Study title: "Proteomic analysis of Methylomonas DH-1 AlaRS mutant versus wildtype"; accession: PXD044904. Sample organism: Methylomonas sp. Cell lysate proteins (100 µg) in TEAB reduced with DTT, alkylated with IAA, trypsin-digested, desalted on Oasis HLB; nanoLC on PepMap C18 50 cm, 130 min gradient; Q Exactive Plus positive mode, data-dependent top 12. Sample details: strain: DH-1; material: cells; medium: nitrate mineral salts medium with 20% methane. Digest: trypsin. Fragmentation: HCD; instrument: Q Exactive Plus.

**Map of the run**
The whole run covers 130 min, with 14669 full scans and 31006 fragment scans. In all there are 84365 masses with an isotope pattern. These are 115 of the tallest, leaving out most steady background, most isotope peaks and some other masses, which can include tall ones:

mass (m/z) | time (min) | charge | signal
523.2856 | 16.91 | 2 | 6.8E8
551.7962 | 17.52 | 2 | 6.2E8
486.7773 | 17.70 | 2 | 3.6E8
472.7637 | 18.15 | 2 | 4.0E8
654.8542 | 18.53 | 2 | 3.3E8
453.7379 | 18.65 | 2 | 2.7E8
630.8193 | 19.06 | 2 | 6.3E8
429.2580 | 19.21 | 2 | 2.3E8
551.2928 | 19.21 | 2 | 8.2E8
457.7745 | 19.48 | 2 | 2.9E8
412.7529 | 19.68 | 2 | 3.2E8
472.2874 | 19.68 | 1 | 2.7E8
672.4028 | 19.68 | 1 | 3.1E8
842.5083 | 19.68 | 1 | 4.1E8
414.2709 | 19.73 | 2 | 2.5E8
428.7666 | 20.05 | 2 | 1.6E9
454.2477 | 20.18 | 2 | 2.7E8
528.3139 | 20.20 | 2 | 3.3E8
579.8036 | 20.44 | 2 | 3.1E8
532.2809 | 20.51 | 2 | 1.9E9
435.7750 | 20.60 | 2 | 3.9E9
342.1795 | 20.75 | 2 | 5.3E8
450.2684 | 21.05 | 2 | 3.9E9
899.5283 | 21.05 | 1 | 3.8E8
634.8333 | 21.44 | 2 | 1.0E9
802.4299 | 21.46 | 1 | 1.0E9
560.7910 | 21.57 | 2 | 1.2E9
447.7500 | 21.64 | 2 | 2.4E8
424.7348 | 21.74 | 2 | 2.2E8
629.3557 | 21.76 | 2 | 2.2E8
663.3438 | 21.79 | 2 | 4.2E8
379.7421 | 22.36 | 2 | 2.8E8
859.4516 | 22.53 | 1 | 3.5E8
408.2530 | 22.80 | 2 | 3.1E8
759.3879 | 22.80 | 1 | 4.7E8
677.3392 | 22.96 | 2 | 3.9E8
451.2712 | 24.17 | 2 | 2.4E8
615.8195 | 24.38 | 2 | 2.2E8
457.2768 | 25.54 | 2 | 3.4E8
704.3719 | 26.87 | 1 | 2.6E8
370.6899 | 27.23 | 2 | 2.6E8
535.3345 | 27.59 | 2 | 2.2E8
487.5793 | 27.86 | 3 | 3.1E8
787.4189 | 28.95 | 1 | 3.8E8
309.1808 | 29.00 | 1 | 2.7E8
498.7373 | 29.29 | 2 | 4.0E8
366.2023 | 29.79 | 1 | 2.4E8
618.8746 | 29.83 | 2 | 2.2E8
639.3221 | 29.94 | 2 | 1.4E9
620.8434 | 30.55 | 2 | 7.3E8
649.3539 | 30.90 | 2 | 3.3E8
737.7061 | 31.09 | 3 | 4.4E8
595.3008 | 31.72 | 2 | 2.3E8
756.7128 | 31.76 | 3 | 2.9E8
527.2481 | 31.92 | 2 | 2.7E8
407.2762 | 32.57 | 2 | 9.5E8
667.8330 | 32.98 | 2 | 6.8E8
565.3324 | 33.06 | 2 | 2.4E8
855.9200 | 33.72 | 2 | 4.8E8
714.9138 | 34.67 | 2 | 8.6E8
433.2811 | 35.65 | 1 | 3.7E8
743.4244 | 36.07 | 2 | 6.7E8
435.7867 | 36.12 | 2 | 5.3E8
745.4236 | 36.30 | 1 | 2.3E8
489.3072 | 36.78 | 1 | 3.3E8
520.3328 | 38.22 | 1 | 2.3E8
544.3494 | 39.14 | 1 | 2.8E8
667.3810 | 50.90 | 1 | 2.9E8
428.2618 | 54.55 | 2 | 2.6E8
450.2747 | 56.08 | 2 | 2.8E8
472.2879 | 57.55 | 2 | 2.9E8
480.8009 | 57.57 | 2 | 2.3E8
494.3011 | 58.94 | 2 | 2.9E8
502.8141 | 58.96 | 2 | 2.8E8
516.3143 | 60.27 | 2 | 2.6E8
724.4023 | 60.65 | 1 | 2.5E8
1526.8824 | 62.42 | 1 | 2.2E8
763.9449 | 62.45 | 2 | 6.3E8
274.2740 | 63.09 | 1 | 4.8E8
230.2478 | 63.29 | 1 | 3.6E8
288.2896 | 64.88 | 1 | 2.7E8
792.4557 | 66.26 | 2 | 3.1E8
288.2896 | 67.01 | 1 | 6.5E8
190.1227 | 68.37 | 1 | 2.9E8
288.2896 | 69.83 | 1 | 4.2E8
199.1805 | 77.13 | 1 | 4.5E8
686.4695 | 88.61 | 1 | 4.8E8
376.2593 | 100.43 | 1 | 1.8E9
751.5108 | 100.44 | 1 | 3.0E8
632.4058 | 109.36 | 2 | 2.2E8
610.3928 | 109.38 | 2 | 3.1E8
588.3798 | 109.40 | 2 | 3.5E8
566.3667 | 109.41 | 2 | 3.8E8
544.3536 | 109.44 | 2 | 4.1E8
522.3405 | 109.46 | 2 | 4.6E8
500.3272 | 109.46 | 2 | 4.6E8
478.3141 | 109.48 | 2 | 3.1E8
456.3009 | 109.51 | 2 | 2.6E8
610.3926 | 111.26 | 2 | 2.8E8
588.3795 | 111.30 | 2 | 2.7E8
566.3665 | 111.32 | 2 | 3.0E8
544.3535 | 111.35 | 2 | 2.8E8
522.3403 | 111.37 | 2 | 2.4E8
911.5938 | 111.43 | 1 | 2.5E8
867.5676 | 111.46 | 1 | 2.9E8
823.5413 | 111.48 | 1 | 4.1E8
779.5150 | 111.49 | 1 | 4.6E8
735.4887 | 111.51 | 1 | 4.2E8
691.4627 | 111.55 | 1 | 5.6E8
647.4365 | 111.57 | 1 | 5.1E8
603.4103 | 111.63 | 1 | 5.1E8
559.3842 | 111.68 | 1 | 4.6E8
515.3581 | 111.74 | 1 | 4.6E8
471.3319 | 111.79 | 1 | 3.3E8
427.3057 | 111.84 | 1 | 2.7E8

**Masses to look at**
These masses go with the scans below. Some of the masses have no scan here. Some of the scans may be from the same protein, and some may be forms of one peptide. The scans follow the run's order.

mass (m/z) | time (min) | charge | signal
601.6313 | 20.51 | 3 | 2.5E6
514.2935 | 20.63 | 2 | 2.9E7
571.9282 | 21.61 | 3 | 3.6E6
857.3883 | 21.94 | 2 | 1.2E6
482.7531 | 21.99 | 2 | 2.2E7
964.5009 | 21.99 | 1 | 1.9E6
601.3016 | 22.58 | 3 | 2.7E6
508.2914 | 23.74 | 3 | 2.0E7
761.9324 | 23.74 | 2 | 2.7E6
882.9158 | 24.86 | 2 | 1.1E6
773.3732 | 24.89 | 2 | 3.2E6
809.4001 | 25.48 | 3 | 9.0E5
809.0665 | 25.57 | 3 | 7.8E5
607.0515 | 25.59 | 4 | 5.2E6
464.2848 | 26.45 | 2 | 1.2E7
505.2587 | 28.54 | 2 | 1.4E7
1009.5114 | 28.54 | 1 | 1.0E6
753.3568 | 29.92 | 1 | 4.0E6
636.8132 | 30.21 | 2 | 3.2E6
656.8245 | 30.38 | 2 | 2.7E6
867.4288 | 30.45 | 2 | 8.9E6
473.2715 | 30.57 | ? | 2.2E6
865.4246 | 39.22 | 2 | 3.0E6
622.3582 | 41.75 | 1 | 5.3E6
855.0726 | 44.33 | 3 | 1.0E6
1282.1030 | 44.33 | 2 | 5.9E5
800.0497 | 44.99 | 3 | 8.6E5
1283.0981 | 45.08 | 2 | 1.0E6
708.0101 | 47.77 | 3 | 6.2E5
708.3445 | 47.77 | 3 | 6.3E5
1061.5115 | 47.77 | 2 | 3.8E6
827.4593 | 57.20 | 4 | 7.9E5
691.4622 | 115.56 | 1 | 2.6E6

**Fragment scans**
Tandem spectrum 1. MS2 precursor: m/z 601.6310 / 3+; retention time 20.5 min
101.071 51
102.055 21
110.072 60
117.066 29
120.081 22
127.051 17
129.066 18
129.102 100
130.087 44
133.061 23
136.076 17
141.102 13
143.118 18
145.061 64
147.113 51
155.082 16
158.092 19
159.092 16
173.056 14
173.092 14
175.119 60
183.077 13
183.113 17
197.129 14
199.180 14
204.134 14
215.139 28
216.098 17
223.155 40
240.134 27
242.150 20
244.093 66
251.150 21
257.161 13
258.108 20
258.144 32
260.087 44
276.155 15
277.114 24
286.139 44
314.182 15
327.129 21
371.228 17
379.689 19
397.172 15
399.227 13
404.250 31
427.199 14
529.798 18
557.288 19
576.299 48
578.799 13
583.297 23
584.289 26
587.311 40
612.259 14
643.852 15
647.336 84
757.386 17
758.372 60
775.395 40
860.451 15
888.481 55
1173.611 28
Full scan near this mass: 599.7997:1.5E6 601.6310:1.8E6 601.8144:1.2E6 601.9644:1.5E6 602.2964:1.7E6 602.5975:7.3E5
Call: SGDQELN[Deamidated]GILQAGDKEK
Chance of being right: 98%
Protein: assimilatory sulfite reductase (NADPH) (A1507_14295, A0A177NDS8, Methylomonas koyamae)
Interpreted peaks: 147.113 = y1, 276.155 = y2, 404.250 = y3, 576.299 = y5, 647.336 = y6, 775.395 = y7, 888.481 = y8, 529.798 = y10(2+), 1173.611 = y11, 587.311 = y11(2+), 643.852 = y12(2+), 145.061 = b2, 260.087 = b3, 129.102 = y1-18, 130.087 = y1-17, 258.144 = y2-18, 757.386 = y7-18, 758.372 = y7-17, 379.689 = y7-17(2+), 578.799 = y11-17(2+), 127.051 = b2-18, 612.259 = b6-18, 117.066 = a2, 129.066 = AG internal, 173.056 = GD internal, 216.098 = DQ-28 internal, 242.150 = LQ internal, 244.093 = DQ internal, 258.108 = QE internal, 286.139 = LN[Deamidated]G internal, 399.227 = LN[Deamidated]GI internal, 101.071 = imm(Q), 102.055 = imm(E)

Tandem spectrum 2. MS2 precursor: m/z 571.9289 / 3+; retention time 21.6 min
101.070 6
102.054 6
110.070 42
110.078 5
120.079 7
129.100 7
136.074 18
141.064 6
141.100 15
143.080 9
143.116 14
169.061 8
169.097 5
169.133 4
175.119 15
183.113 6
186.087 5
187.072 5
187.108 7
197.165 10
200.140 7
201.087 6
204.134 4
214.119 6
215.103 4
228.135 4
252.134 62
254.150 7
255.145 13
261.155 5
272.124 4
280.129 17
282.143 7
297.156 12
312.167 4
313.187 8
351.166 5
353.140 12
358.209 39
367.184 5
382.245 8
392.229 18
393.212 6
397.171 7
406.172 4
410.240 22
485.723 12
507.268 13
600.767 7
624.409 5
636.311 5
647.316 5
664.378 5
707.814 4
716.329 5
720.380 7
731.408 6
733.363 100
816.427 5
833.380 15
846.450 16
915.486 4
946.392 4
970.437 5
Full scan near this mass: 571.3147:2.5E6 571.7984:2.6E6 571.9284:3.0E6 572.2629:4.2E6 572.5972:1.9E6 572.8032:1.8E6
Call: EGLDVTEHGETAYH[Carbamidomethyl]V
Chance of being right: 60%
Protein: Ammonium transporter (A1356_04325, A0A177PH19, Methylomonas koyamae), if the peptide is right
Interpreted peaks: 312.167 = y2, 647.316 = y5, 833.380 = y7, 970.437 = y8, 485.723 = y8(2+), 600.767 = y10(2+), 707.814 = y12(2+), 187.072 = b2, 169.061 = b2-18, 282.143 = b3-18, 397.171 = b4-18, 102.054 = a1, 110.070 = imm(H), 136.074 = imm(Y)

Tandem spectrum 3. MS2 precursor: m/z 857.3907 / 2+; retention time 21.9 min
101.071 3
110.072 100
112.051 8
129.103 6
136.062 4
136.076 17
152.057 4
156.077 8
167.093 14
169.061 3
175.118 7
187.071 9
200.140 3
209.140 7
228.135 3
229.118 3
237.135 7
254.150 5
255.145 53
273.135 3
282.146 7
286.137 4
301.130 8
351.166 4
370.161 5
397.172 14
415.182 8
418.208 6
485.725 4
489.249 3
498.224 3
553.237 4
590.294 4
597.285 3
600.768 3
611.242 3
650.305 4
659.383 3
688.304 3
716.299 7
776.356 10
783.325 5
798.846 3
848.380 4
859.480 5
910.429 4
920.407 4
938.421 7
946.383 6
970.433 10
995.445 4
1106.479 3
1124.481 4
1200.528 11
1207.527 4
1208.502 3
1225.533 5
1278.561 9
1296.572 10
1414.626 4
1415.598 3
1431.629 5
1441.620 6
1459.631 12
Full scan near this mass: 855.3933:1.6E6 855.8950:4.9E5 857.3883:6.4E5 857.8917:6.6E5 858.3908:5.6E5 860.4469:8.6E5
Call: EGLDVTEH[Carbamidomethyl]GETAYHV
Chance of being right: 75%
Protein: Ammonium transporter (A1356_04325, A0A177PH19, Methylomonas koyamae), if the peptide is right
Interpreted peaks: 255.145 = y2, 418.208 = y3, 489.249 = y4, 590.294 = y5, 776.356 = y7, 970.433 = y8, 485.725 = y8(2+), 1200.528 = y10, 600.768 = y10(2+), 650.305 = y11(2+), 1414.626 = y12, 187.071 = b2, 415.182 = b4, 938.421 = b8, 995.445 = b9, 498.224 = b9(2+), 1124.481 = b10, 1225.533 = b11, 1296.572 = b12, 1459.631 = b13, 798.846 = b14(2+), 237.135 = y2-18, 169.061 = b2-18, 282.146 = b3-18, 397.172 = b4-18, 597.285 = b6-18, 920.407 = b8-18, 1106.479 = b10-18, 1207.527 = b11-18, 1278.561 = b12-18, 1441.620 = b13-18, 910.429 = a8, 1431.629 = a13, 848.380 = parent-18(2+), 229.118 = LD internal, 273.135 = YH-28 internal, 286.137 = GLD internal, 301.130 = YH internal, 110.072 = imm(H), 136.076 = imm(Y)

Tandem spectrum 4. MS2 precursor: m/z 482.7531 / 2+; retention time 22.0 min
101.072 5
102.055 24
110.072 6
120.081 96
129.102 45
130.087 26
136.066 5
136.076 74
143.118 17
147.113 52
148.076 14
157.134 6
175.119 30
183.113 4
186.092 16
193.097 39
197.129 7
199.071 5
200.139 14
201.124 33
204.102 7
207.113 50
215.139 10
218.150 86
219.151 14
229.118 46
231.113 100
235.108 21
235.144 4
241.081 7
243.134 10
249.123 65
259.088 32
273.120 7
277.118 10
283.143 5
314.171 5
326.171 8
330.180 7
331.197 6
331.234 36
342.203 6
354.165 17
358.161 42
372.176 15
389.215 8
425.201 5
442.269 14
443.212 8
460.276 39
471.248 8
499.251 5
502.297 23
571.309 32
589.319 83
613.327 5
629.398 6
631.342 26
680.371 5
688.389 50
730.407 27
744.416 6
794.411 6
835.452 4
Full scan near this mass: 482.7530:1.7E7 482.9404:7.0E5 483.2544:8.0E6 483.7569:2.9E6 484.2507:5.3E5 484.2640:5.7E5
Call: EFVEEIAK
Chance of being right: 99%
Protein: assimilatory sulfite reductase (NADPH) (A1507_14295, A0A177NDS8, Methylomonas koyamae)
Interpreted peaks: 147.113 = y1, 218.150 = y2, 331.234 = y3, 460.276 = y4, 589.319 = y5, 688.389 = y6, 835.452 = y7, 277.118 = b2, 129.102 = y1-18, 130.087 = y1-17, 200.139 = y2-18, 201.124 = y2-17, 442.269 = y4-18, 571.309 = y5-18, 102.055 = a1, 249.123 = a2, 215.139 = EI-28 internal, 229.118 = VE internal, 243.134 = EI internal, 314.171 = EIA internal, 354.165 = EEI-18 internal, 358.161 = VEE internal, 372.176 = EEI internal, 443.212 = EEIA internal, 471.248 = VEEI internal, 120.081 = imm(F), 219.151 = y2 M+1

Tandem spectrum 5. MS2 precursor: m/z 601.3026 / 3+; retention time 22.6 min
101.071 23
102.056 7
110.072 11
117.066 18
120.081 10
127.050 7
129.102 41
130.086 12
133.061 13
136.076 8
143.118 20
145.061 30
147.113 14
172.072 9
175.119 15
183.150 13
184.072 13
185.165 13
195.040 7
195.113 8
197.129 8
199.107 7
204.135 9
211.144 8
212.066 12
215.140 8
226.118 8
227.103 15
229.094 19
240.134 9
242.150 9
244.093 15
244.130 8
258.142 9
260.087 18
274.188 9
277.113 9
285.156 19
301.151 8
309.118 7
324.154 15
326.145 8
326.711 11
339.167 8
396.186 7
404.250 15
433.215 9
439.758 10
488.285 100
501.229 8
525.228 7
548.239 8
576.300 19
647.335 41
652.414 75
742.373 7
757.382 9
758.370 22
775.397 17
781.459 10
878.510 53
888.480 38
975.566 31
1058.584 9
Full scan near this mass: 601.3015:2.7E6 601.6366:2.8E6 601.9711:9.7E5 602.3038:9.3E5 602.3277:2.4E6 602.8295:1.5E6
Compared with scan 1, this peptide measures about 0.99 Da lighter. Shared peaks include that scan's b2, b3, y1, y3, y5, y6, y7 and y8.
Call: SGDQELNGILQAGDKEK
Chance of being right: 99%
Protein: assimilatory sulfite reductase (NADPH) (A1507_14295, A0A177NDS8, Methylomonas koyamae)
Interpreted peaks: 147.113 = y1, 404.250 = y3, 576.300 = y5, 647.335 = y6, 775.397 = y7, 888.480 = y8, 1058.584 = y10, 145.061 = b2, 260.087 = b3, 129.102 = y1-18, 130.086 = y1-17, 258.142 = y2-18, 757.382 = y7-18, 758.370 = y7-17, 127.050 = b2-18, 117.066 = a2, 244.093 = AGD internal, 285.156 = LNG internal, 301.151 = GDK internal, 101.071 = imm(Q), 102.056 = imm(E)

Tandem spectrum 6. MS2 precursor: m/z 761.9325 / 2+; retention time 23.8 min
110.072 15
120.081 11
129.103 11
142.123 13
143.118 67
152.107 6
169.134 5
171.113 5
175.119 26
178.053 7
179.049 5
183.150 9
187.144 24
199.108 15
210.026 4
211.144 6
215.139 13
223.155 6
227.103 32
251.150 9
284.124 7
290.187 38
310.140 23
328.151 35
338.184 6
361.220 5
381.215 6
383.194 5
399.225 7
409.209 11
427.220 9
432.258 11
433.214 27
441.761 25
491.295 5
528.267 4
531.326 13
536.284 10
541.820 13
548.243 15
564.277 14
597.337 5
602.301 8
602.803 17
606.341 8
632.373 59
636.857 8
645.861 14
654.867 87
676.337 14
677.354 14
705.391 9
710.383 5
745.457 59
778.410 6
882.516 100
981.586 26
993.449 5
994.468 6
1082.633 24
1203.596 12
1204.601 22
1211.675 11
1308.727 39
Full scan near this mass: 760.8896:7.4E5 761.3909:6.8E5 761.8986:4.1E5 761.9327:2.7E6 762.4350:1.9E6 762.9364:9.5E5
Call: LTPETVHLTVASVR
Chance of being right: 99%
Protein: assimilatory sulfite reductase (NADPH) (A1507_14295, A0A177NDS8, Methylomonas koyamae)
Interpreted peaks: 175.119 = y1, 361.220 = y3, 432.258 = y4, 531.326 = y5, 632.373 = y6, 745.457 = y7, 882.516 = y8, 441.761 = y8(2+), 981.586 = y9, 491.295 = y9(2+), 1082.633 = y10, 541.820 = y10(2+), 1211.675 = y11, 606.341 = y11(2+), 1308.727 = y12, 654.867 = y12(2+), 705.391 = y13(2+), 215.139 = b2, 778.410 = b7, 597.337 = y11-18(2+), 645.861 = y12-18(2+), 187.144 = a2, 143.118 = VA-28 internal, 171.113 = VA internal, 199.108 = TP internal, 223.155 = HL-28 internal, 227.103 = PE internal, 251.150 = HL internal, 310.140 = TPE-18 internal, 328.151 = TPE internal, 338.184 = TVH internal, 427.220 = PETV internal, 564.277 = PETVH internal, 110.072 = imm(H)

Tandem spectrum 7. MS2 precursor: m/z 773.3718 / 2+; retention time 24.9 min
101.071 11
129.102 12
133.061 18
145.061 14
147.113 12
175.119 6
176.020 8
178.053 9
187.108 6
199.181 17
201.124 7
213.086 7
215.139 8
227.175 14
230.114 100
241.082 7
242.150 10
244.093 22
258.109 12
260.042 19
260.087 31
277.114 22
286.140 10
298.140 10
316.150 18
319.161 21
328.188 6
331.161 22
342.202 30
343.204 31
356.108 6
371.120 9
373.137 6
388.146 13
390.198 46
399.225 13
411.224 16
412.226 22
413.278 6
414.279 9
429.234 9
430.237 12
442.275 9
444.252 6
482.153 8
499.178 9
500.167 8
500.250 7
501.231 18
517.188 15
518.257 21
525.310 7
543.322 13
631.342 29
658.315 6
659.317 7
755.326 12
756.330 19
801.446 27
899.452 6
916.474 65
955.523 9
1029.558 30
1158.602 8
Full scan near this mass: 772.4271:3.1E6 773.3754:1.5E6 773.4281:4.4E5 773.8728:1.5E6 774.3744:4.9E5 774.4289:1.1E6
Against scan 1, the neutral mass is about 257.14 Da lighter. The peaks in common include scan 1's b2, b3 and y1. Moved by the same mass: scan 1's y5 to 319.161 (y3 here), y6 to 390.198 (y4 here), y7 to 518.257 (y5 here), y8 to 631.342 (y6 here), y11 to 916.474 (y9 here).
Call: SGDQELN[Deamidated]GILQAGDK
Chance of being right: 99%
Protein: assimilatory sulfite reductase (NADPH) (A1507_14295, A0A177NDS8, Methylomonas koyamae)
Interpreted peaks: 147.113 = y1, 319.161 = y3, 390.198 = y4, 518.257 = y5, 631.342 = y6, 801.446 = y8, 916.474 = y9, 1029.558 = y10, 1158.602 = y11, 145.061 = b2, 260.087 = b3, 388.146 = b4, 517.188 = b5, 129.102 = y1-18, 500.250 = y5-18, 501.231 = y5-17, 899.452 = y9-17, 371.120 = b4-17, 499.178 = b5-18, 500.167 = b5-17, 244.093 = AGD internal, 286.140 = LN[Deamidated]G internal, 373.137 = DQE internal, 399.225 = LN[Deamidated]GI internal, 101.071 = imm(Q)

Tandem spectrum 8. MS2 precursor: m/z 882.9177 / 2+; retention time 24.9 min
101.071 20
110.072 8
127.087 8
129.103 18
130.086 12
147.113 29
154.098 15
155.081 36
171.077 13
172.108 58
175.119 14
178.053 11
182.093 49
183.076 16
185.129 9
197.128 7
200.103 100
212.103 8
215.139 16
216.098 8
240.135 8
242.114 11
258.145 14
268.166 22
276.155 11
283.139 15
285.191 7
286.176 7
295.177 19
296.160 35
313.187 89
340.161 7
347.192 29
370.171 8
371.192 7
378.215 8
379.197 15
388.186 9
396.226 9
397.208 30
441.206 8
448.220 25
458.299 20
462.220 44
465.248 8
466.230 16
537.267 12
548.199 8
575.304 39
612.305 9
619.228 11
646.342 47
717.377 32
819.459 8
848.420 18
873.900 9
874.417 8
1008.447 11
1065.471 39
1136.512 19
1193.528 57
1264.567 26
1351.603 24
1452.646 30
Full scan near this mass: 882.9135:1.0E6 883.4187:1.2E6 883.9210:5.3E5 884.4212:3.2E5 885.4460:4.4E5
Call: QAITSAGAGC[Carbamidomethyl]MAALDAEK
Chance of being right: 99%
Protein: Thioredoxin reductase (A1356_10650, A0A177P9G3, Methylomonas koyamae)
Interpreted peaks: 147.113 = y1, 276.155 = y2, 347.192 = y3, 462.220 = y4, 575.304 = y5, 646.342 = y6, 717.377 = y7, 848.420 = y8, 1008.447 = y9, 1065.471 = y10, 1136.512 = y11, 1193.528 = y12, 1264.567 = y13, 1351.603 = y14, 1452.646 = y15, 200.103 = b2, 313.187 = b3, 129.103 = y1-18, 130.086 = y1-17, 258.145 = y2-18, 182.093 = b2-18, 183.076 = b2-17, 295.177 = b3-18, 296.160 = b3-17, 396.226 = b4-18, 397.208 = b4-17, 612.305 = b7-17, 101.071 = a1, 172.108 = a2, 285.191 = a3, 185.129 = AI internal, 197.128 = IT-18 internal, 215.139 = IT internal, 216.098 = SAG internal, 268.166 = AIT-18 internal, 286.176 = AIT internal, 371.192 = AALD internal

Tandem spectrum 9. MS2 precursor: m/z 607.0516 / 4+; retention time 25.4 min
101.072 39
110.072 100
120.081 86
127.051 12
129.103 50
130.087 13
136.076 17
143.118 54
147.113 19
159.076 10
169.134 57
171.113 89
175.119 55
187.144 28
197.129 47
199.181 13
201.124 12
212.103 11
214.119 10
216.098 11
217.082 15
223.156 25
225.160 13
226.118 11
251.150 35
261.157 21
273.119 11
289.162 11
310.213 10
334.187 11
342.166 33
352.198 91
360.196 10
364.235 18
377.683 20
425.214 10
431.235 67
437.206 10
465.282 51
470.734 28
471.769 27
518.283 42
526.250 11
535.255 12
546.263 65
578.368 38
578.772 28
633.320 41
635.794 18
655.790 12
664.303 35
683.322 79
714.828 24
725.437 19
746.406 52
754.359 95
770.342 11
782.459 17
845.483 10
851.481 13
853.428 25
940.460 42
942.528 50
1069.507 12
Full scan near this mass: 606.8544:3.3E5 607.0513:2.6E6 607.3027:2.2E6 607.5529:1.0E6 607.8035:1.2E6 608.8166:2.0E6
Call: TLHILFGSQTGNSESVAHDAANR
Chance of being right: 99%
Protein: assimilatory sulfite reductase (NADPH) (A1507_14295, A0A177NDS8, Methylomonas koyamae)
Interpreted peaks: 175.119 = y1, 289.162 = y2, 360.196 = y3, 431.235 = y4, 546.263 = y5, 683.322 = y6, 342.166 = y6(2+), 754.359 = y7, 377.683 = y7(2+), 853.428 = y8, 940.460 = y9, 470.734 = y9(2+), 1069.507 = y10, 535.255 = y10(2+), 578.772 = y11(2+), 635.794 = y12(2+), 664.303 = y13(2+), 714.828 = y14(2+), 352.198 = b3, 465.282 = b4, 578.368 = b5, 725.437 = b6, 782.459 = b7, 526.250 = y10-18(2+), 655.790 = y13-17(2+), 770.342 = y15-17(2+), 197.129 = b2-18, 334.187 = b3-18, 851.481 = b8-18, 187.144 = a2, 143.118 = VA-28 internal, 159.076 = TG internal, 171.113 = VA internal, 216.098 = SQ internal, 217.082 = SE internal, 223.156 = LH-28 internal, 251.150 = LH internal, 273.119 = GSQ internal, 364.235 = LHI internal, 101.072 = imm(Q), 110.072 = imm(H), 120.081 = imm(F)

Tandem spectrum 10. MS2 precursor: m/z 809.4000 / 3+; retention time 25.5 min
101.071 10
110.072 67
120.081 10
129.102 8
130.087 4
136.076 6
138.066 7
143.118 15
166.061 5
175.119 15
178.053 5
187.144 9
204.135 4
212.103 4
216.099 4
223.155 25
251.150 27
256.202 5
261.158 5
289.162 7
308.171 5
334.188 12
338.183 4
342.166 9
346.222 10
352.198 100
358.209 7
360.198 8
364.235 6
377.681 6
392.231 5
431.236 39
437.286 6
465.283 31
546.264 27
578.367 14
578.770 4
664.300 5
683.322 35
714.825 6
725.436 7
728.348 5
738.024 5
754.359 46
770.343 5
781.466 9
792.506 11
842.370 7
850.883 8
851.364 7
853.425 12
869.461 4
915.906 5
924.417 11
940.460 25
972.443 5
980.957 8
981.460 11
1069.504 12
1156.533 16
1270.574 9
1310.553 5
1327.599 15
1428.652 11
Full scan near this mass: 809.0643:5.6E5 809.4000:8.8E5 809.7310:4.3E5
Call: TLHILFGSQTGNSESVAHDAANR isolated at M+1
Chance of being right: 99%
Protein: assimilatory sulfite reductase (NADPH) (A1507_14295, A0A177NDS8, Methylomonas koyamae)
Interpreted peaks: 175.119 = y1, 289.162 = y2, 360.198 = y3, 431.236 = y4, 546.264 = y5, 683.322 = y6, 342.166 = y6(2+), 754.359 = y7, 377.681 = y7(2+), 853.425 = y8, 940.460 = y9, 1069.504 = y10, 1156.533 = y11, 578.770 = y11(2+), 1270.574 = y12, 1327.599 = y13, 664.300 = y13(2+), 1428.652 = y14, 714.825 = y14(2+), 850.883 = y17(2+), 924.417 = y18(2+), 980.957 = y19(2+), 352.198 = b3, 465.283 = b4, 578.367 = b5, 725.436 = b6, 770.343 = y15-17(2+), 842.370 = y17-17(2+), 915.906 = y18-17(2+), 972.443 = y19-17(2+), 334.188 = b3-18, 187.144 = a2, 437.286 = a4, 216.099 = SQ internal, 223.155 = LH-28 internal, 251.150 = LH internal, 261.158 = LF internal, 308.171 = VAH internal, 364.235 = LHI internal, 101.071 = imm(Q), 110.072 = imm(H), 120.081 = imm(F), 981.460 = y19(2+) M+1

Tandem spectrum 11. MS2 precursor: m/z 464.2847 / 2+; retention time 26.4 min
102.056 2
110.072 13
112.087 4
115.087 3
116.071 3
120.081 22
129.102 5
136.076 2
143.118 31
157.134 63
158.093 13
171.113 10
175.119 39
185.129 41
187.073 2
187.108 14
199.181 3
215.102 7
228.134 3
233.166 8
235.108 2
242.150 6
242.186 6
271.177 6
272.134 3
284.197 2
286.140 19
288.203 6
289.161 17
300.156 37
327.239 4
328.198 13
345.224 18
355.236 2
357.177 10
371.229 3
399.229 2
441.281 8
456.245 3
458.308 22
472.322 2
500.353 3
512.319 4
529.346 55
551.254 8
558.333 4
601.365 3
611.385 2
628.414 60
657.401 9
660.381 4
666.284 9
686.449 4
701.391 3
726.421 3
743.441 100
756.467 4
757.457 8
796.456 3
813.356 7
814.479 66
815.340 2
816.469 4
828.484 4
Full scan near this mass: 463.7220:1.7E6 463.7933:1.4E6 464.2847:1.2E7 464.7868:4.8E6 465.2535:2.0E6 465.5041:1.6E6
Call: IADVALGLR
Chance of being right: 99%
Protein: Ammonium transporter (A1356_04325, A0A177PH19, Methylomonas koyamae)
Interpreted peaks: 175.119 = y1, 288.203 = y2, 345.224 = y3, 458.308 = y4, 529.346 = y5, 628.414 = y6, 743.441 = y7, 814.479 = y8, 185.129 = b2, 300.156 = b3, 158.093 = y1-17, 271.177 = y2-17, 328.198 = y3-17, 441.281 = y4-17, 512.319 = y5-17, 611.385 = y6-17, 726.421 = y7-17, 157.134 = a2, 143.118 = VA-28 internal, 171.113 = VA internal, 187.073 = AD internal, 187.108 = DV-28 internal, 215.102 = DV internal, 242.150 = ALG internal, 284.197 = VAL internal, 286.140 = ADV internal, 355.236 = ALGL internal, 357.177 = ADVA internal, 112.087 = imm(R-17)

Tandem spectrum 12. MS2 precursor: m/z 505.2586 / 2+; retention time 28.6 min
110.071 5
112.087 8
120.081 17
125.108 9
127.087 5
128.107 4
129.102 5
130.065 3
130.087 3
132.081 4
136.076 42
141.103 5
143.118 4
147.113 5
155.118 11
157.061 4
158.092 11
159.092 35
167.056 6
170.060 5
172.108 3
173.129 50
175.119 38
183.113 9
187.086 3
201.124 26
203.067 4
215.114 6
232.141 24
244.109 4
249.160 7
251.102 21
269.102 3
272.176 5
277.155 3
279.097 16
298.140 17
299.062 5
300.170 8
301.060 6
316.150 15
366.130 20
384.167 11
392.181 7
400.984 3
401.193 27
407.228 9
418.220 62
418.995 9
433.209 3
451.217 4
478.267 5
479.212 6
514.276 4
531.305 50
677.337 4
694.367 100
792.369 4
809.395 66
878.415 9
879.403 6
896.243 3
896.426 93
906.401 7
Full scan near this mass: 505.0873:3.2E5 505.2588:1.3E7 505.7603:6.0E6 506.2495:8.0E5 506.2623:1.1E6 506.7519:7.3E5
Call: LSDYLWGR
Chance of being right: 99%
Protein: assimilatory sulfite reductase (NADPH) (A1507_14295, A0A177NDS8, Methylomonas koyamae)
Interpreted peaks: 175.119 = y1, 232.141 = y2, 418.220 = y3, 531.305 = y4, 694.367 = y5, 809.395 = y6, 896.426 = y7, 201.124 = b2, 316.150 = b3, 479.212 = b4, 158.092 = y1-17, 215.114 = y2-17, 401.193 = y3-17, 514.276 = y4-17, 677.337 = y5-17, 792.369 = y6-17, 878.415 = y7-18, 879.403 = y7-17, 183.113 = b2-18, 298.140 = b3-18, 173.129 = a2, 451.217 = a4, 203.067 = SD internal, 244.109 = WG internal, 249.160 = YL-28 internal, 251.102 = DY-28 internal, 272.176 = LW-28 internal, 277.155 = YL internal, 279.097 = DY internal, 300.170 = LW internal, 366.130 = SDY internal, 392.181 = DYL internal, 112.087 = imm(R-17), 136.076 = imm(Y), 159.092 = imm(W)

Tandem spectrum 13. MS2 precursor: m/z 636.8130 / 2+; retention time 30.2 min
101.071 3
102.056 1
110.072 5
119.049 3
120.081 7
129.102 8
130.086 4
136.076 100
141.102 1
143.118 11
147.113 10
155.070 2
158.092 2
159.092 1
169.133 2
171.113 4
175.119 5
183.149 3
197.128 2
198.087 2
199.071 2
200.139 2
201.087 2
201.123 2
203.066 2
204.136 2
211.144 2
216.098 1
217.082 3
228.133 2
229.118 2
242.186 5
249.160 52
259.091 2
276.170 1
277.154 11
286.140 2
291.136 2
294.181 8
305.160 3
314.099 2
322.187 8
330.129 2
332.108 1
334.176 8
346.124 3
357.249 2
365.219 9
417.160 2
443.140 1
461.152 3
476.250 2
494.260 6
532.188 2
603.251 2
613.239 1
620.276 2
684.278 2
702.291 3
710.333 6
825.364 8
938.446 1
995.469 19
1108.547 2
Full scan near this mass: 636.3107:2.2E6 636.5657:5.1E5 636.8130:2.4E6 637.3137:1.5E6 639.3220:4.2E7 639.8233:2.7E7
Call: YLGLDSEEAFK isolated at M+1
Chance of being right: 99%
Protein: Thioredoxin reductase (A1356_10650, A0A177P9G3, Methylomonas koyamae)
Interpreted peaks: 147.113 = y1, 294.181 = y2, 365.219 = y3, 494.260 = y4, 710.333 = y6, 825.364 = y7, 938.446 = y8, 995.469 = y9, 1108.547 = y10, 277.154 = b2, 334.176 = b3, 129.102 = y1-18, 130.086 = y1-17, 276.170 = y2-18, 476.250 = y4-18, 249.160 = a2, 143.118 = LG-28 internal, 171.113 = LG internal, 199.071 = SE-18 internal, 201.087 = EA internal, 201.123 = LD-28 internal, 203.066 = DS internal, 217.082 = SE internal, 229.118 = LD internal, 259.091 = EE internal, 286.140 = GLD internal, 314.099 = DSE-18 internal, 330.129 = EEA internal, 332.108 = DSE internal, 346.124 = SEE internal, 417.160 = SEEA internal, 461.152 = DSEE internal, 102.056 = imm(E), 120.081 = imm(F), 136.076 = imm(Y)

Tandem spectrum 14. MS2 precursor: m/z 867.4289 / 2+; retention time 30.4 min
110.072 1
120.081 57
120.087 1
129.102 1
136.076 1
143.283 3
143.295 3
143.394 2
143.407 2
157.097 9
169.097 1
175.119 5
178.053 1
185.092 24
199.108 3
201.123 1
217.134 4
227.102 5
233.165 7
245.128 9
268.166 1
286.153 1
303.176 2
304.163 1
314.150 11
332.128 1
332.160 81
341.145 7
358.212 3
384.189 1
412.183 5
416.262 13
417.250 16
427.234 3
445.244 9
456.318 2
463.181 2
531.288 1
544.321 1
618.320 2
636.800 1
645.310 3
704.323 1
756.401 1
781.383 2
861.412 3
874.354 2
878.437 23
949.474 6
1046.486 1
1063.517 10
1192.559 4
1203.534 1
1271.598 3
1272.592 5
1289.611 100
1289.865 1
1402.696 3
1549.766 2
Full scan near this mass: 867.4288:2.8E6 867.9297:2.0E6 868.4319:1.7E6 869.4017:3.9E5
Call: SPFIPENAPYSDIQR
Chance of being right: 99%
Protein: assimilatory sulfite reductase (NADPH) (A1507_14295, A0A177NDS8, Methylomonas koyamae)
Interpreted peaks: 175.119 = y1, 303.176 = y2, 416.262 = y3, 531.288 = y4, 618.320 = y5, 781.383 = y6, 878.437 = y7, 949.474 = y8, 1063.517 = y9, 1192.559 = y10, 1289.611 = y11, 645.310 = y11(2+), 1402.696 = y12, 1549.766 = y13, 185.092 = b2, 332.160 = b3, 445.244 = b4, 286.153 = y2-17, 861.412 = y7-17, 1046.486 = y9-17, 1271.598 = y11-18, 1272.592 = y11-17, 636.800 = y11-17(2+), 314.150 = b3-18, 427.234 = b4-18, 157.097 = a2, 304.163 = a3, 417.250 = a4, 169.097 = AP internal, 199.108 = PE-28 internal, 217.134 = PF-28 internal, 227.102 = PE internal, 245.128 = PF internal, 341.145 = PEN internal, 358.212 = PFI internal, 412.183 = PENA internal, 463.181 = PYSD internal, 704.323 = PYSDIQ internal, 120.081 = imm(F), 136.076 = imm(Y)

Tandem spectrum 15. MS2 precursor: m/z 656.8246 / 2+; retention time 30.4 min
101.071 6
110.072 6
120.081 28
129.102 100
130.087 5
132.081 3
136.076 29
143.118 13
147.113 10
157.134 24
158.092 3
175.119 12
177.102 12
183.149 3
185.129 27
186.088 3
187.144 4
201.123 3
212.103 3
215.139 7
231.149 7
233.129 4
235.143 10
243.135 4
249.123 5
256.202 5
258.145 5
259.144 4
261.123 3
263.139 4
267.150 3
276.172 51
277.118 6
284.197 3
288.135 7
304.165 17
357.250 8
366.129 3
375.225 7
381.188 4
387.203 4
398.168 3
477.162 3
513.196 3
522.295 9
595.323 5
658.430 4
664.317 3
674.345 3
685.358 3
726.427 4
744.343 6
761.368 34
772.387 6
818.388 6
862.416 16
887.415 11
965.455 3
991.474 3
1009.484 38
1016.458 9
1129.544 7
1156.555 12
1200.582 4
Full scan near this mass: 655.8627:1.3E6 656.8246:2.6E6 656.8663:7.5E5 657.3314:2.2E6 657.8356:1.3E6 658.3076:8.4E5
Call: [Carbamyl]-IFFTPNNNFR
Chance of being right: 85%
Protein: a variant or close relative of assimilatory sulfite reductase (NADPH) (A1507_14295, A0A177NDS8, Methylomonas koyamae)
Interpreted peaks: 175.119 = y1, 664.317 = y5, 761.368 = y6, 381.188 = y6(2+), 862.416 = y7, 1009.484 = y8, 1156.555 = y9, 304.165 = b2, 158.092 = y1-17, 744.343 = y6-17, 129.102 = a1, 276.172 = a2, 212.103 = PN internal, 249.123 = FT internal, 120.081 = imm(F)

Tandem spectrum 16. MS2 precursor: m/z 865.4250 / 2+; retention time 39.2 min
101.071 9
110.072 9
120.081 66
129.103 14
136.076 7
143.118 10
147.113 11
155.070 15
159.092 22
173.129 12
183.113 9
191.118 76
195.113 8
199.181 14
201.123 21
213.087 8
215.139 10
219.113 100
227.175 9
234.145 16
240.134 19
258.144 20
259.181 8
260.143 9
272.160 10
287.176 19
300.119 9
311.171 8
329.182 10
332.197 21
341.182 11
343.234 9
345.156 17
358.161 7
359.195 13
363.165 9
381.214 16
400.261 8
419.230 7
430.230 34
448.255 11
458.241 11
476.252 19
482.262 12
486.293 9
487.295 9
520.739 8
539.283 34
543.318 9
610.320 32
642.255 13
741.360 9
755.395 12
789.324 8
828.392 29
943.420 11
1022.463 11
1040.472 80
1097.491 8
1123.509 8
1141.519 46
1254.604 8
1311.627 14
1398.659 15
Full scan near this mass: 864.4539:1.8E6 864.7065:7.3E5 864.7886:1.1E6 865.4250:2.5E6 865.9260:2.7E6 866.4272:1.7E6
Call: AFLSGITPDSMAGTFSK
Chance of being right: 99%
Protein: Ammonium transporter (A1356_04325, A0A177PH19, Methylomonas koyamae)
Interpreted peaks: 147.113 = y1, 234.145 = y2, 381.214 = y3, 482.262 = y4, 539.283 = y5, 610.320 = y6, 741.360 = y7, 828.392 = y8, 943.420 = y9, 1040.472 = y10, 520.739 = y10(2+), 1141.519 = y11, 1254.604 = y12, 1311.627 = y13, 1398.659 = y14, 219.113 = b2, 332.197 = b3, 419.230 = b4, 476.252 = b5, 129.103 = y1-18, 1022.463 = y10-18, 1123.509 = y11-18, 458.241 = b5-18, 191.118 = a2, 448.255 = a5, 173.129 = LS-28 internal, 183.113 = LS-18 internal, 201.123 = LS internal, 213.087 = PD internal, 215.139 = IT internal, 240.134 = LSG-18 internal, 258.144 = LSG internal, 272.160 = GIT internal, 300.119 = PDS internal, 359.195 = SGIT internal, 120.081 = imm(F)

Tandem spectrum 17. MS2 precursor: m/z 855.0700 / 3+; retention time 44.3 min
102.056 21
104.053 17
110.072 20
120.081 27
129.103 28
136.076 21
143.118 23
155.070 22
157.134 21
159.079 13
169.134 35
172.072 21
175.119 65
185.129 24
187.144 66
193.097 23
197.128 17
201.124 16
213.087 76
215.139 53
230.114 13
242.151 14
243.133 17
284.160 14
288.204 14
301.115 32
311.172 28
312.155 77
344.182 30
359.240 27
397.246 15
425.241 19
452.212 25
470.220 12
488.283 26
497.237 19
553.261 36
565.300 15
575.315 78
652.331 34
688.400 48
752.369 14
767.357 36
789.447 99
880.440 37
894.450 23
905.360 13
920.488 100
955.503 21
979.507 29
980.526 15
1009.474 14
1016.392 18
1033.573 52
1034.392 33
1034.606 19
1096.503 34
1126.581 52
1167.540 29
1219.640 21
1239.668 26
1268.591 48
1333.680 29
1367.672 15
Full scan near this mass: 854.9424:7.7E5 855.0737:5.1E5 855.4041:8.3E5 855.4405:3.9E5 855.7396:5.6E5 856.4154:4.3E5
Call: ALGC[Carbamidomethyl]TGTEDEPVNGELMTLSEALR
Chance of being right: 99%
Protein: assimilatory sulfite reductase (NADPH) (A1507_14295, A0A177NDS8, Methylomonas koyamae)
Interpreted peaks: 175.119 = y1, 288.204 = y2, 359.240 = y3, 488.283 = y4, 575.315 = y5, 688.400 = y6, 789.447 = y7, 920.488 = y8, 1033.573 = y9, 1219.640 = y11, 1333.680 = y12, 185.129 = b2, 242.151 = b3, 905.360 = b9, 1016.392 = b10-18, 157.134 = a2, 301.115 = NGE internal, 311.172 = PVN internal, 497.237 = PVNGE internal, 102.056 = imm(E), 104.053 = imm(M)

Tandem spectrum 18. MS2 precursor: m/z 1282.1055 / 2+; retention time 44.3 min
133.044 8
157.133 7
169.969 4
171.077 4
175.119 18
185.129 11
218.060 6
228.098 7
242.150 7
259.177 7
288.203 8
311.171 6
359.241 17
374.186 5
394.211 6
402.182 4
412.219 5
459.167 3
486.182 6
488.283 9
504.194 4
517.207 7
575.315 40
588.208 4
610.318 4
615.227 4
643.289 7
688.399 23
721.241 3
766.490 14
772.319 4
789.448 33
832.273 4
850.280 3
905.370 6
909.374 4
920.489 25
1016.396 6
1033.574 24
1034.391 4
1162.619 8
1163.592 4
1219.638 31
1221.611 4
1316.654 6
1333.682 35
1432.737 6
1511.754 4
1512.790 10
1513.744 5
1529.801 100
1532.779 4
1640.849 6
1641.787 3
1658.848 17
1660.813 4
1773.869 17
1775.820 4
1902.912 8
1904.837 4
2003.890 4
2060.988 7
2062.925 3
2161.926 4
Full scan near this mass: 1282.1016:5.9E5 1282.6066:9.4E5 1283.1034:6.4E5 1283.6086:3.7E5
Same neutral mass as scan 17, in a different charge state and at about the same time. Recurring here: that scan's y4, y5, y6, y7, y8, y9, y11 and y12.
Call: ALGC[Carbamidomethyl]TGTEDEPVNGELMTLSEALR
Chance of being right: 99%
Protein: assimilatory sulfite reductase (NADPH) (A1507_14295, A0A177NDS8, Methylomonas koyamae)
Interpreted peaks: 175.119 = y1, 288.203 = y2, 359.241 = y3, 488.283 = y4, 575.315 = y5, 688.399 = y6, 789.448 = y7, 920.489 = y8, 1033.574 = y9, 1162.619 = y10, 1219.638 = y11, 1333.682 = y12, 1432.737 = y13, 1529.801 = y14, 1658.848 = y15, 1773.869 = y16, 1902.912 = y17, 2060.988 = y19, 185.129 = b2, 242.150 = b3, 402.182 = b4, 905.370 = b9, 1316.654 = y12-17, 643.289 = b7-18, 1016.396 = b10-18, 157.133 = a2, 374.186 = a4, 218.060 = GC[Carbamidomethyl] internal, 311.171 = PVN internal, 610.318 = PVNGEL internal, 133.044 = imm(C(cam))

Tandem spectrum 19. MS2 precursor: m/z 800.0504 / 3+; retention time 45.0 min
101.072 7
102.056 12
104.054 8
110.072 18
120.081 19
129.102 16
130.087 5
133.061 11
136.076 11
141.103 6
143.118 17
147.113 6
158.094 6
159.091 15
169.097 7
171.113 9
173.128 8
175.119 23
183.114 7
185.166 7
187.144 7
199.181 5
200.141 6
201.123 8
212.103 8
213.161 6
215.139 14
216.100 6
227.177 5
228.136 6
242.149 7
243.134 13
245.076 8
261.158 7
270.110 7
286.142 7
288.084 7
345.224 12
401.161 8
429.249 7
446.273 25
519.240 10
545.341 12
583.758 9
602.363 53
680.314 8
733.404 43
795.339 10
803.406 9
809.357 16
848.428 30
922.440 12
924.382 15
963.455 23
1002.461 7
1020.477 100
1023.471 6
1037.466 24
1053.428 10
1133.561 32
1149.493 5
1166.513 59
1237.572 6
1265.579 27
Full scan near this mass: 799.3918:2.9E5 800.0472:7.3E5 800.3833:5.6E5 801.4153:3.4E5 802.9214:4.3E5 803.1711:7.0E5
Call: IEWNHELDEVLGDDMGVTGLR
Chance of being right: 99%
Protein: Thioredoxin reductase (A1356_10650, A0A177P9G3, Methylomonas koyamae)
Interpreted peaks: 175.119 = y1, 345.224 = y3, 446.273 = y4, 545.341 = y5, 602.363 = y6, 733.404 = y7, 848.428 = y8, 963.455 = y9, 1020.477 = y10, 1133.561 = y11, 243.134 = b2, 680.314 = b5, 809.357 = b6, 922.440 = b7, 1037.466 = b8, 519.240 = b8(2+), 1166.513 = b9, 583.758 = b9(2+), 1265.579 = b10, 158.094 = y1-17, 429.249 = y4-17, 1002.461 = y10-18, 1149.493 = b9-17, 215.139 = a2, 143.118 = LG-28 internal, 171.113 = LG internal, 173.128 = VT-28 internal, 183.114 = VT-18 internal, 185.166 = VL-28 internal, 201.123 = VT internal, 213.161 = VL internal, 245.076 = DE internal, 286.142 = LGD internal, 288.084 = GDD internal, 102.056 = imm(E), 104.054 = imm(M), 110.072 = imm(H), 159.091 = imm(W)

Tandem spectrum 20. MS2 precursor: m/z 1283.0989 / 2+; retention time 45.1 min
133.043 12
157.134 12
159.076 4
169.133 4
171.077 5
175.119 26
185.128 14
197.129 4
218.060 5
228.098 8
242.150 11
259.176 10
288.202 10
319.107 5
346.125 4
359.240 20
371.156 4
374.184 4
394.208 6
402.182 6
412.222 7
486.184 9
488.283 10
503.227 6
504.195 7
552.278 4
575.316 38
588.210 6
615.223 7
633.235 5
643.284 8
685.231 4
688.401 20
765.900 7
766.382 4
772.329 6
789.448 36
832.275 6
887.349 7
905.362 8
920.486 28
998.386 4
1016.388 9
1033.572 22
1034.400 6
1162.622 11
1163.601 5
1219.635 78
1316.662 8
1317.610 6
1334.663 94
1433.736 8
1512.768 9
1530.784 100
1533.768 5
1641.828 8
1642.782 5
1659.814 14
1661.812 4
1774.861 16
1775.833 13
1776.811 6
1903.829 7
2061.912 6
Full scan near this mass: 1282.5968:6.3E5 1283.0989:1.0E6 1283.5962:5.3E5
Call: ALGC[Carbamidomethyl]TGTEDEPVN[Deamidated]GELMTLSEALR isolated at M+1
Chance of being right: 90%
Protein: assimilatory sulfite reductase (NADPH) (A1507_14295, A0A177NDS8, Methylomonas koyamae)
Interpreted peaks: 175.119 = y1, 288.202 = y2, 359.240 = y3, 488.283 = y4, 575.316 = y5, 688.401 = y6, 789.448 = y7, 920.486 = y8, 1033.572 = y9, 1162.622 = y10, 1219.635 = y11, 1334.663 = y12, 1433.736 = y13, 1530.784 = y14, 765.900 = y14(2+), 1659.814 = y15, 1774.861 = y16, 185.128 = b2, 242.150 = b3, 402.182 = b4, 503.227 = b5, 905.362 = b9, 1034.400 = b10, 1316.662 = y12-18, 1512.768 = y14-18, 1641.828 = y15-18, 1642.782 = y15-17, 643.284 = b7-18, 772.329 = b8-18, 887.349 = b9-18, 1016.388 = b10-18, 157.134 = a2, 374.184 = a4, 159.076 = TG internal, 169.133 = PV-28 internal, 197.129 = PV internal, 218.060 = GC[Carbamidomethyl] internal, 319.107 = GC[Carbamidomethyl]T internal, 346.125 = TED internal, 133.043 = imm(C(cam))

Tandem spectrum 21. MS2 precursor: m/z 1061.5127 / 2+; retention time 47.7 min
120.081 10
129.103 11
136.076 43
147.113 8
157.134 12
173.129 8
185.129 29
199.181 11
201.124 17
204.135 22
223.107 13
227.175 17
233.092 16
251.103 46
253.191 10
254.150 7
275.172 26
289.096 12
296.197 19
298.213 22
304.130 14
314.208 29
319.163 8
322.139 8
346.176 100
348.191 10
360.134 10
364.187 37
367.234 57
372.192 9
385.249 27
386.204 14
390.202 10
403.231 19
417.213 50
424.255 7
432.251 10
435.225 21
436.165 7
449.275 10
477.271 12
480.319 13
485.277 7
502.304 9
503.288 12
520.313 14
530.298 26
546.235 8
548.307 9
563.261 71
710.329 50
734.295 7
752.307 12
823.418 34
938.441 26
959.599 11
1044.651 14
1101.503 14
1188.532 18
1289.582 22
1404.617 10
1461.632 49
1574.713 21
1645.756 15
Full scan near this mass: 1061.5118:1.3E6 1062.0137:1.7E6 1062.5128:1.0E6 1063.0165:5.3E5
Call: YSILALGDTSYDLFC[Carbamidomethyl]QAGK
Chance of being right: 99%
Protein: assimilatory sulfite reductase (NADPH) (A1507_14295, A0A177NDS8, Methylomonas koyamae)
Interpreted peaks: 147.113 = y1, 204.135 = y2, 275.172 = y3, 403.231 = y4, 563.261 = y5, 710.329 = y6, 823.418 = y7, 938.441 = y8, 1101.503 = y9, 1188.532 = y10, 1289.582 = y11, 1404.617 = y12, 1461.632 = y13, 1574.713 = y14, 1645.756 = y15, 251.103 = b2, 364.187 = b3, 477.271 = b4, 548.307 = b5, 129.103 = y1-18, 386.204 = y4-17, 546.235 = y5-17, 233.092 = b2-18, 346.176 = b3-18, 530.298 = b5-18, 223.107 = a2, 449.275 = a4, 520.313 = a5, 157.134 = LA-28 internal, 173.129 = SI-28 internal, 185.129 = LA internal, 199.181 = IL-28 internal, 201.124 = SI internal, 227.175 = IL internal, 289.096 = C[Carbamidomethyl]Q internal, 296.197 = SIL-18 internal, 298.213 = ILA internal, 314.208 = SIL internal, 360.134 = C[Carbamidomethyl]QA internal, 436.165 = FC[Carbamidomethyl]Q internal, 120.081 = imm(F), 136.076 = imm(Y)

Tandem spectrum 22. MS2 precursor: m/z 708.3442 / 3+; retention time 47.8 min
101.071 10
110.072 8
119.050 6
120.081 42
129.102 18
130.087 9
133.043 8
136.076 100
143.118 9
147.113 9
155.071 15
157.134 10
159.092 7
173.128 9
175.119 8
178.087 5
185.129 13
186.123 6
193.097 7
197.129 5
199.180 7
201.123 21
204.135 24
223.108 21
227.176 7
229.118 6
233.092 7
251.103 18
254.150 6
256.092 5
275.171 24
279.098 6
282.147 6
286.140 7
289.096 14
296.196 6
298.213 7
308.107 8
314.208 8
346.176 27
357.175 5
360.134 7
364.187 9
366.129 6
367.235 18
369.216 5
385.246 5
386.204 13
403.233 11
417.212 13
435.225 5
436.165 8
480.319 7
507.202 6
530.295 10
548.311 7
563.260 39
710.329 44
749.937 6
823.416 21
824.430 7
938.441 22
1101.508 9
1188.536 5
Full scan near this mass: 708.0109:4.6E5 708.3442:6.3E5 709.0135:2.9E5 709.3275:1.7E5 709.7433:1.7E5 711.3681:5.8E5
Call: YSILALGDTSYDLFC[Carbamidomethyl]QAGK isolated at M+1
Chance of being right: 98%
Protein: assimilatory sulfite reductase (NADPH) (A1507_14295, A0A177NDS8, Methylomonas koyamae)
Interpreted peaks: 147.113 = y1, 204.135 = y2, 275.171 = y3, 403.233 = y4, 563.260 = y5, 710.329 = y6, 823.416 = y7, 938.441 = y8, 1101.508 = y9, 1188.536 = y10, 251.103 = b2, 364.187 = b3, 548.311 = b5, 129.102 = y1-18, 130.087 = y1-17, 186.123 = y2-18, 386.204 = y4-17, 233.092 = b2-18, 346.176 = b3-18, 530.295 = b5-18, 223.108 = a2, 157.134 = LA-28 internal, 173.128 = SI-28 internal, 185.129 = LA internal, 199.180 = IL-28 internal, 201.123 = SI internal, 227.176 = IL internal, 229.118 = DL internal, 279.098 = YD internal, 286.140 = LGD internal, 289.096 = C[Carbamidomethyl]Q internal, 296.196 = SIL-18 internal, 298.213 = ILA internal, 308.107 = FC[Carbamidomethyl] internal, 314.208 = SIL internal, 357.175 = ALGD internal, 360.134 = C[Carbamidomethyl]QA internal, 366.129 = SYD internal, 385.246 = SILA internal, 436.165 = FC[Carbamidomethyl]Q internal, 507.202 = FC[Carbamidomethyl]QA internal, 101.071 = imm(Q), 120.081 = imm(F), 133.043 = imm(C(cam)), 136.076 = imm(Y)

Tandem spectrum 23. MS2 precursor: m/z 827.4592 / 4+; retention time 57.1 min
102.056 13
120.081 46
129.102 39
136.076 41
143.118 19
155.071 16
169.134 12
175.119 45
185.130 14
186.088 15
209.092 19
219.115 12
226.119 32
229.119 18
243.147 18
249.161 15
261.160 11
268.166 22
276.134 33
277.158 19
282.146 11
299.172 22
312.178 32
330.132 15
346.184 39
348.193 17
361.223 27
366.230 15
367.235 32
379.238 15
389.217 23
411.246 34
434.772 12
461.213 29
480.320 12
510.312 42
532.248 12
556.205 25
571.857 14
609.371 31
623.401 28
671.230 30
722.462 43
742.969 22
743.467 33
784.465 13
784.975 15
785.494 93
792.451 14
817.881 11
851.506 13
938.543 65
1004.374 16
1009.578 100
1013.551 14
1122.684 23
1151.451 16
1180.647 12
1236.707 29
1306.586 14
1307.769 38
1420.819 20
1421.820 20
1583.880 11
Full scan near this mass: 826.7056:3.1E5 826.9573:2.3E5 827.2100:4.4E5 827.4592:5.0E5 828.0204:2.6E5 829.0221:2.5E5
Call: NKPVAVIGGGNTAVEEALYLANIASEVIVVHR isolated at M+3
Chance of being right: 95%
Protein: Thioredoxin reductase (A1356_10650, A0A177P9G3, Methylomonas koyamae)
Interpreted peaks: 175.119 = y1, 312.178 = y2, 411.246 = y3, 623.401 = y5, 851.506 = y7, 938.543 = y8, 1009.578 = y9, 1122.684 = y10, 1236.707 = y11, 1420.819 = y13, 1583.880 = y14, 792.451 = y14(2+), 1013.551 = y18(2+), 243.147 = b2, 510.312 = b5, 609.371 = b6, 722.462 = b7, 226.119 = b2-17, 185.130 = AL internal, 186.088 = AN internal, 229.119 = VE internal, 249.161 = LY-28 internal, 268.166 = PVA internal, 277.158 = LY internal, 299.172 = LAN internal, 330.132 = EEA internal, 348.193 = ALY internal, 367.235 = PVAV internal, 480.320 = PVAVI internal, 102.056 = imm(E), 136.076 = imm(Y), 1421.820 = y13 M+1

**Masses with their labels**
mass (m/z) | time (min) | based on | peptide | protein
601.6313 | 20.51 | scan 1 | SGDQELN[Deamidated]GILQAGDKEK | assimilatory sulfite reductase (NADPH) (A0A177NDS8)
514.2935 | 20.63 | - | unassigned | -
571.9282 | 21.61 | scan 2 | EGLDVTEHGETAYH[Carbamidomethyl]V (uncertain) | Ammonium transporter (A0A177PH19), if the peptide is right
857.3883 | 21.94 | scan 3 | EGLDVTEH[Carbamidomethyl]GETAYHV (uncertain) | Ammonium transporter (A0A177PH19), if the peptide is right
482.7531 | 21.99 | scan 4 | EFVEEIAK | assimilatory sulfite reductase (NADPH) (A0A177NDS8)
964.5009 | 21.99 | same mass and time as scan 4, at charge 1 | EFVEEIAK | assimilatory sulfite reductase (NADPH) (A0A177NDS8)
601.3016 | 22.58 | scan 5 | SGDQELNGILQAGDKEK | assimilatory sulfite reductase (NADPH) (A0A177NDS8)
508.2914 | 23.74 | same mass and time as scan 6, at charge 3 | LTPETVHLTVASVR | assimilatory sulfite reductase (NADPH) (A0A177NDS8)
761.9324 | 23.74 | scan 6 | LTPETVHLTVASVR | assimilatory sulfite reductase (NADPH) (A0A177NDS8)
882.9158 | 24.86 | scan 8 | QAITSAGAGC[Carbamidomethyl]MAALDAEK | Thioredoxin reductase (A0A177P9G3)
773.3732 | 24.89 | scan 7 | SGDQELN[Deamidated]GILQAGDK | assimilatory sulfite reductase (NADPH) (A0A177NDS8)
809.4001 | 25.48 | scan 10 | TLHILFGSQTGNSESVAHDAANR isolated at M+1 | assimilatory sulfite reductase (NADPH) (A0A177NDS8)
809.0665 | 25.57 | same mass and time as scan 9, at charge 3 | TLHILFGSQTGNSESVAHDAANR | assimilatory sulfite reductase (NADPH) (A0A177NDS8)
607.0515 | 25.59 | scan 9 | TLHILFGSQTGNSESVAHDAANR | assimilatory sulfite reductase (NADPH) (A0A177NDS8)
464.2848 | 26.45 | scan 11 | IADVALGLR | Ammonium transporter (A0A177PH19)
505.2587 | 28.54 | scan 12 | LSDYLWGR | assimilatory sulfite reductase (NADPH) (A0A177NDS8)
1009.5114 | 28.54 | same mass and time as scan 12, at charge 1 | LSDYLWGR | assimilatory sulfite reductase (NADPH) (A0A177NDS8)
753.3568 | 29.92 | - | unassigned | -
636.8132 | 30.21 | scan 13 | YLGLDSEEAFK isolated at M+1 | Thioredoxin reductase (A0A177P9G3)
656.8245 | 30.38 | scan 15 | [Carbamyl]-IFFTPNNNFR | a variant or close relative of assimilatory sulfite reductase (NADPH) (A0A177NDS8)
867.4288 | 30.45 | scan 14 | SPFIPENAPYSDIQR | assimilatory sulfite reductase (NADPH) (A0A177NDS8)
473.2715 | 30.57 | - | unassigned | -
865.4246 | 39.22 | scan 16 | AFLSGITPDSMAGTFSK | Ammonium transporter (A0A177PH19)
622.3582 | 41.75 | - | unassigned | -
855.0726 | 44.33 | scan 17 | ALGC[Carbamidomethyl]TGTEDEPVNGELMTLSEALR | assimilatory sulfite reductase (NADPH) (A0A177NDS8)
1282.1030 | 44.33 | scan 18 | ALGC[Carbamidomethyl]TGTEDEPVNGELMTLSEALR | assimilatory sulfite reductase (NADPH) (A0A177NDS8)
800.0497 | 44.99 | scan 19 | IEWNHELDEVLGDDMGVTGLR | Thioredoxin reductase (A0A177P9G3)
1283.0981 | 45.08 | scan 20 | ALGC[Carbamidomethyl]TGTEDEPVN[Deamidated]GELMTLSEALR isolated at M+1 | assimilatory sulfite reductase (NADPH) (A0A177NDS8)
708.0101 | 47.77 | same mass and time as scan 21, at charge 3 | YSILALGDTSYDLFC[Carbamidomethyl]QAGK | assimilatory sulfite reductase (NADPH) (A0A177NDS8)
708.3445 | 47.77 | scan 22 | YSILALGDTSYDLFC[Carbamidomethyl]QAGK isolated at M+1 | assimilatory sulfite reductase (NADPH) (A0A177NDS8)
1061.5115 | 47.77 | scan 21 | YSILALGDTSYDLFC[Carbamidomethyl]QAGK | assimilatory sulfite reductase (NADPH) (A0A177NDS8)
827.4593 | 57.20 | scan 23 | NKPVAVIGGGNTAVEEALYLANIASEVIVVHR isolated at M+3 | Thioredoxin reductase (A0A177P9G3)
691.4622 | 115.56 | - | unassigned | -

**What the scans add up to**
- Scans 1, 4, 5, 6, 7, 9, 10, 12, 14, 15, 17, 18, 20, 21 and 22: 10 peptides of assimilatory sulfite reductase (NADPH) (A1507_14295, A0A177NDS8, Methylomonas koyamae) or of its close relatives.
- Scans 8, 13, 19 and 23: 4 peptides of Thioredoxin reductase (A1356_10650, A0A177P9G3, Methylomonas koyamae). These scans cover residues 119-129, 146-177, 202-222 and 294-311 of its 318 residues.
- Scans 11 and 16: 2 peptides of Ammonium transporter (A1356_04325, A0A177PH19, Methylomonas koyamae). These scans cover residues 109-125 and 437-445 of its 467 residues. Scans 2 and 3 may belong here too.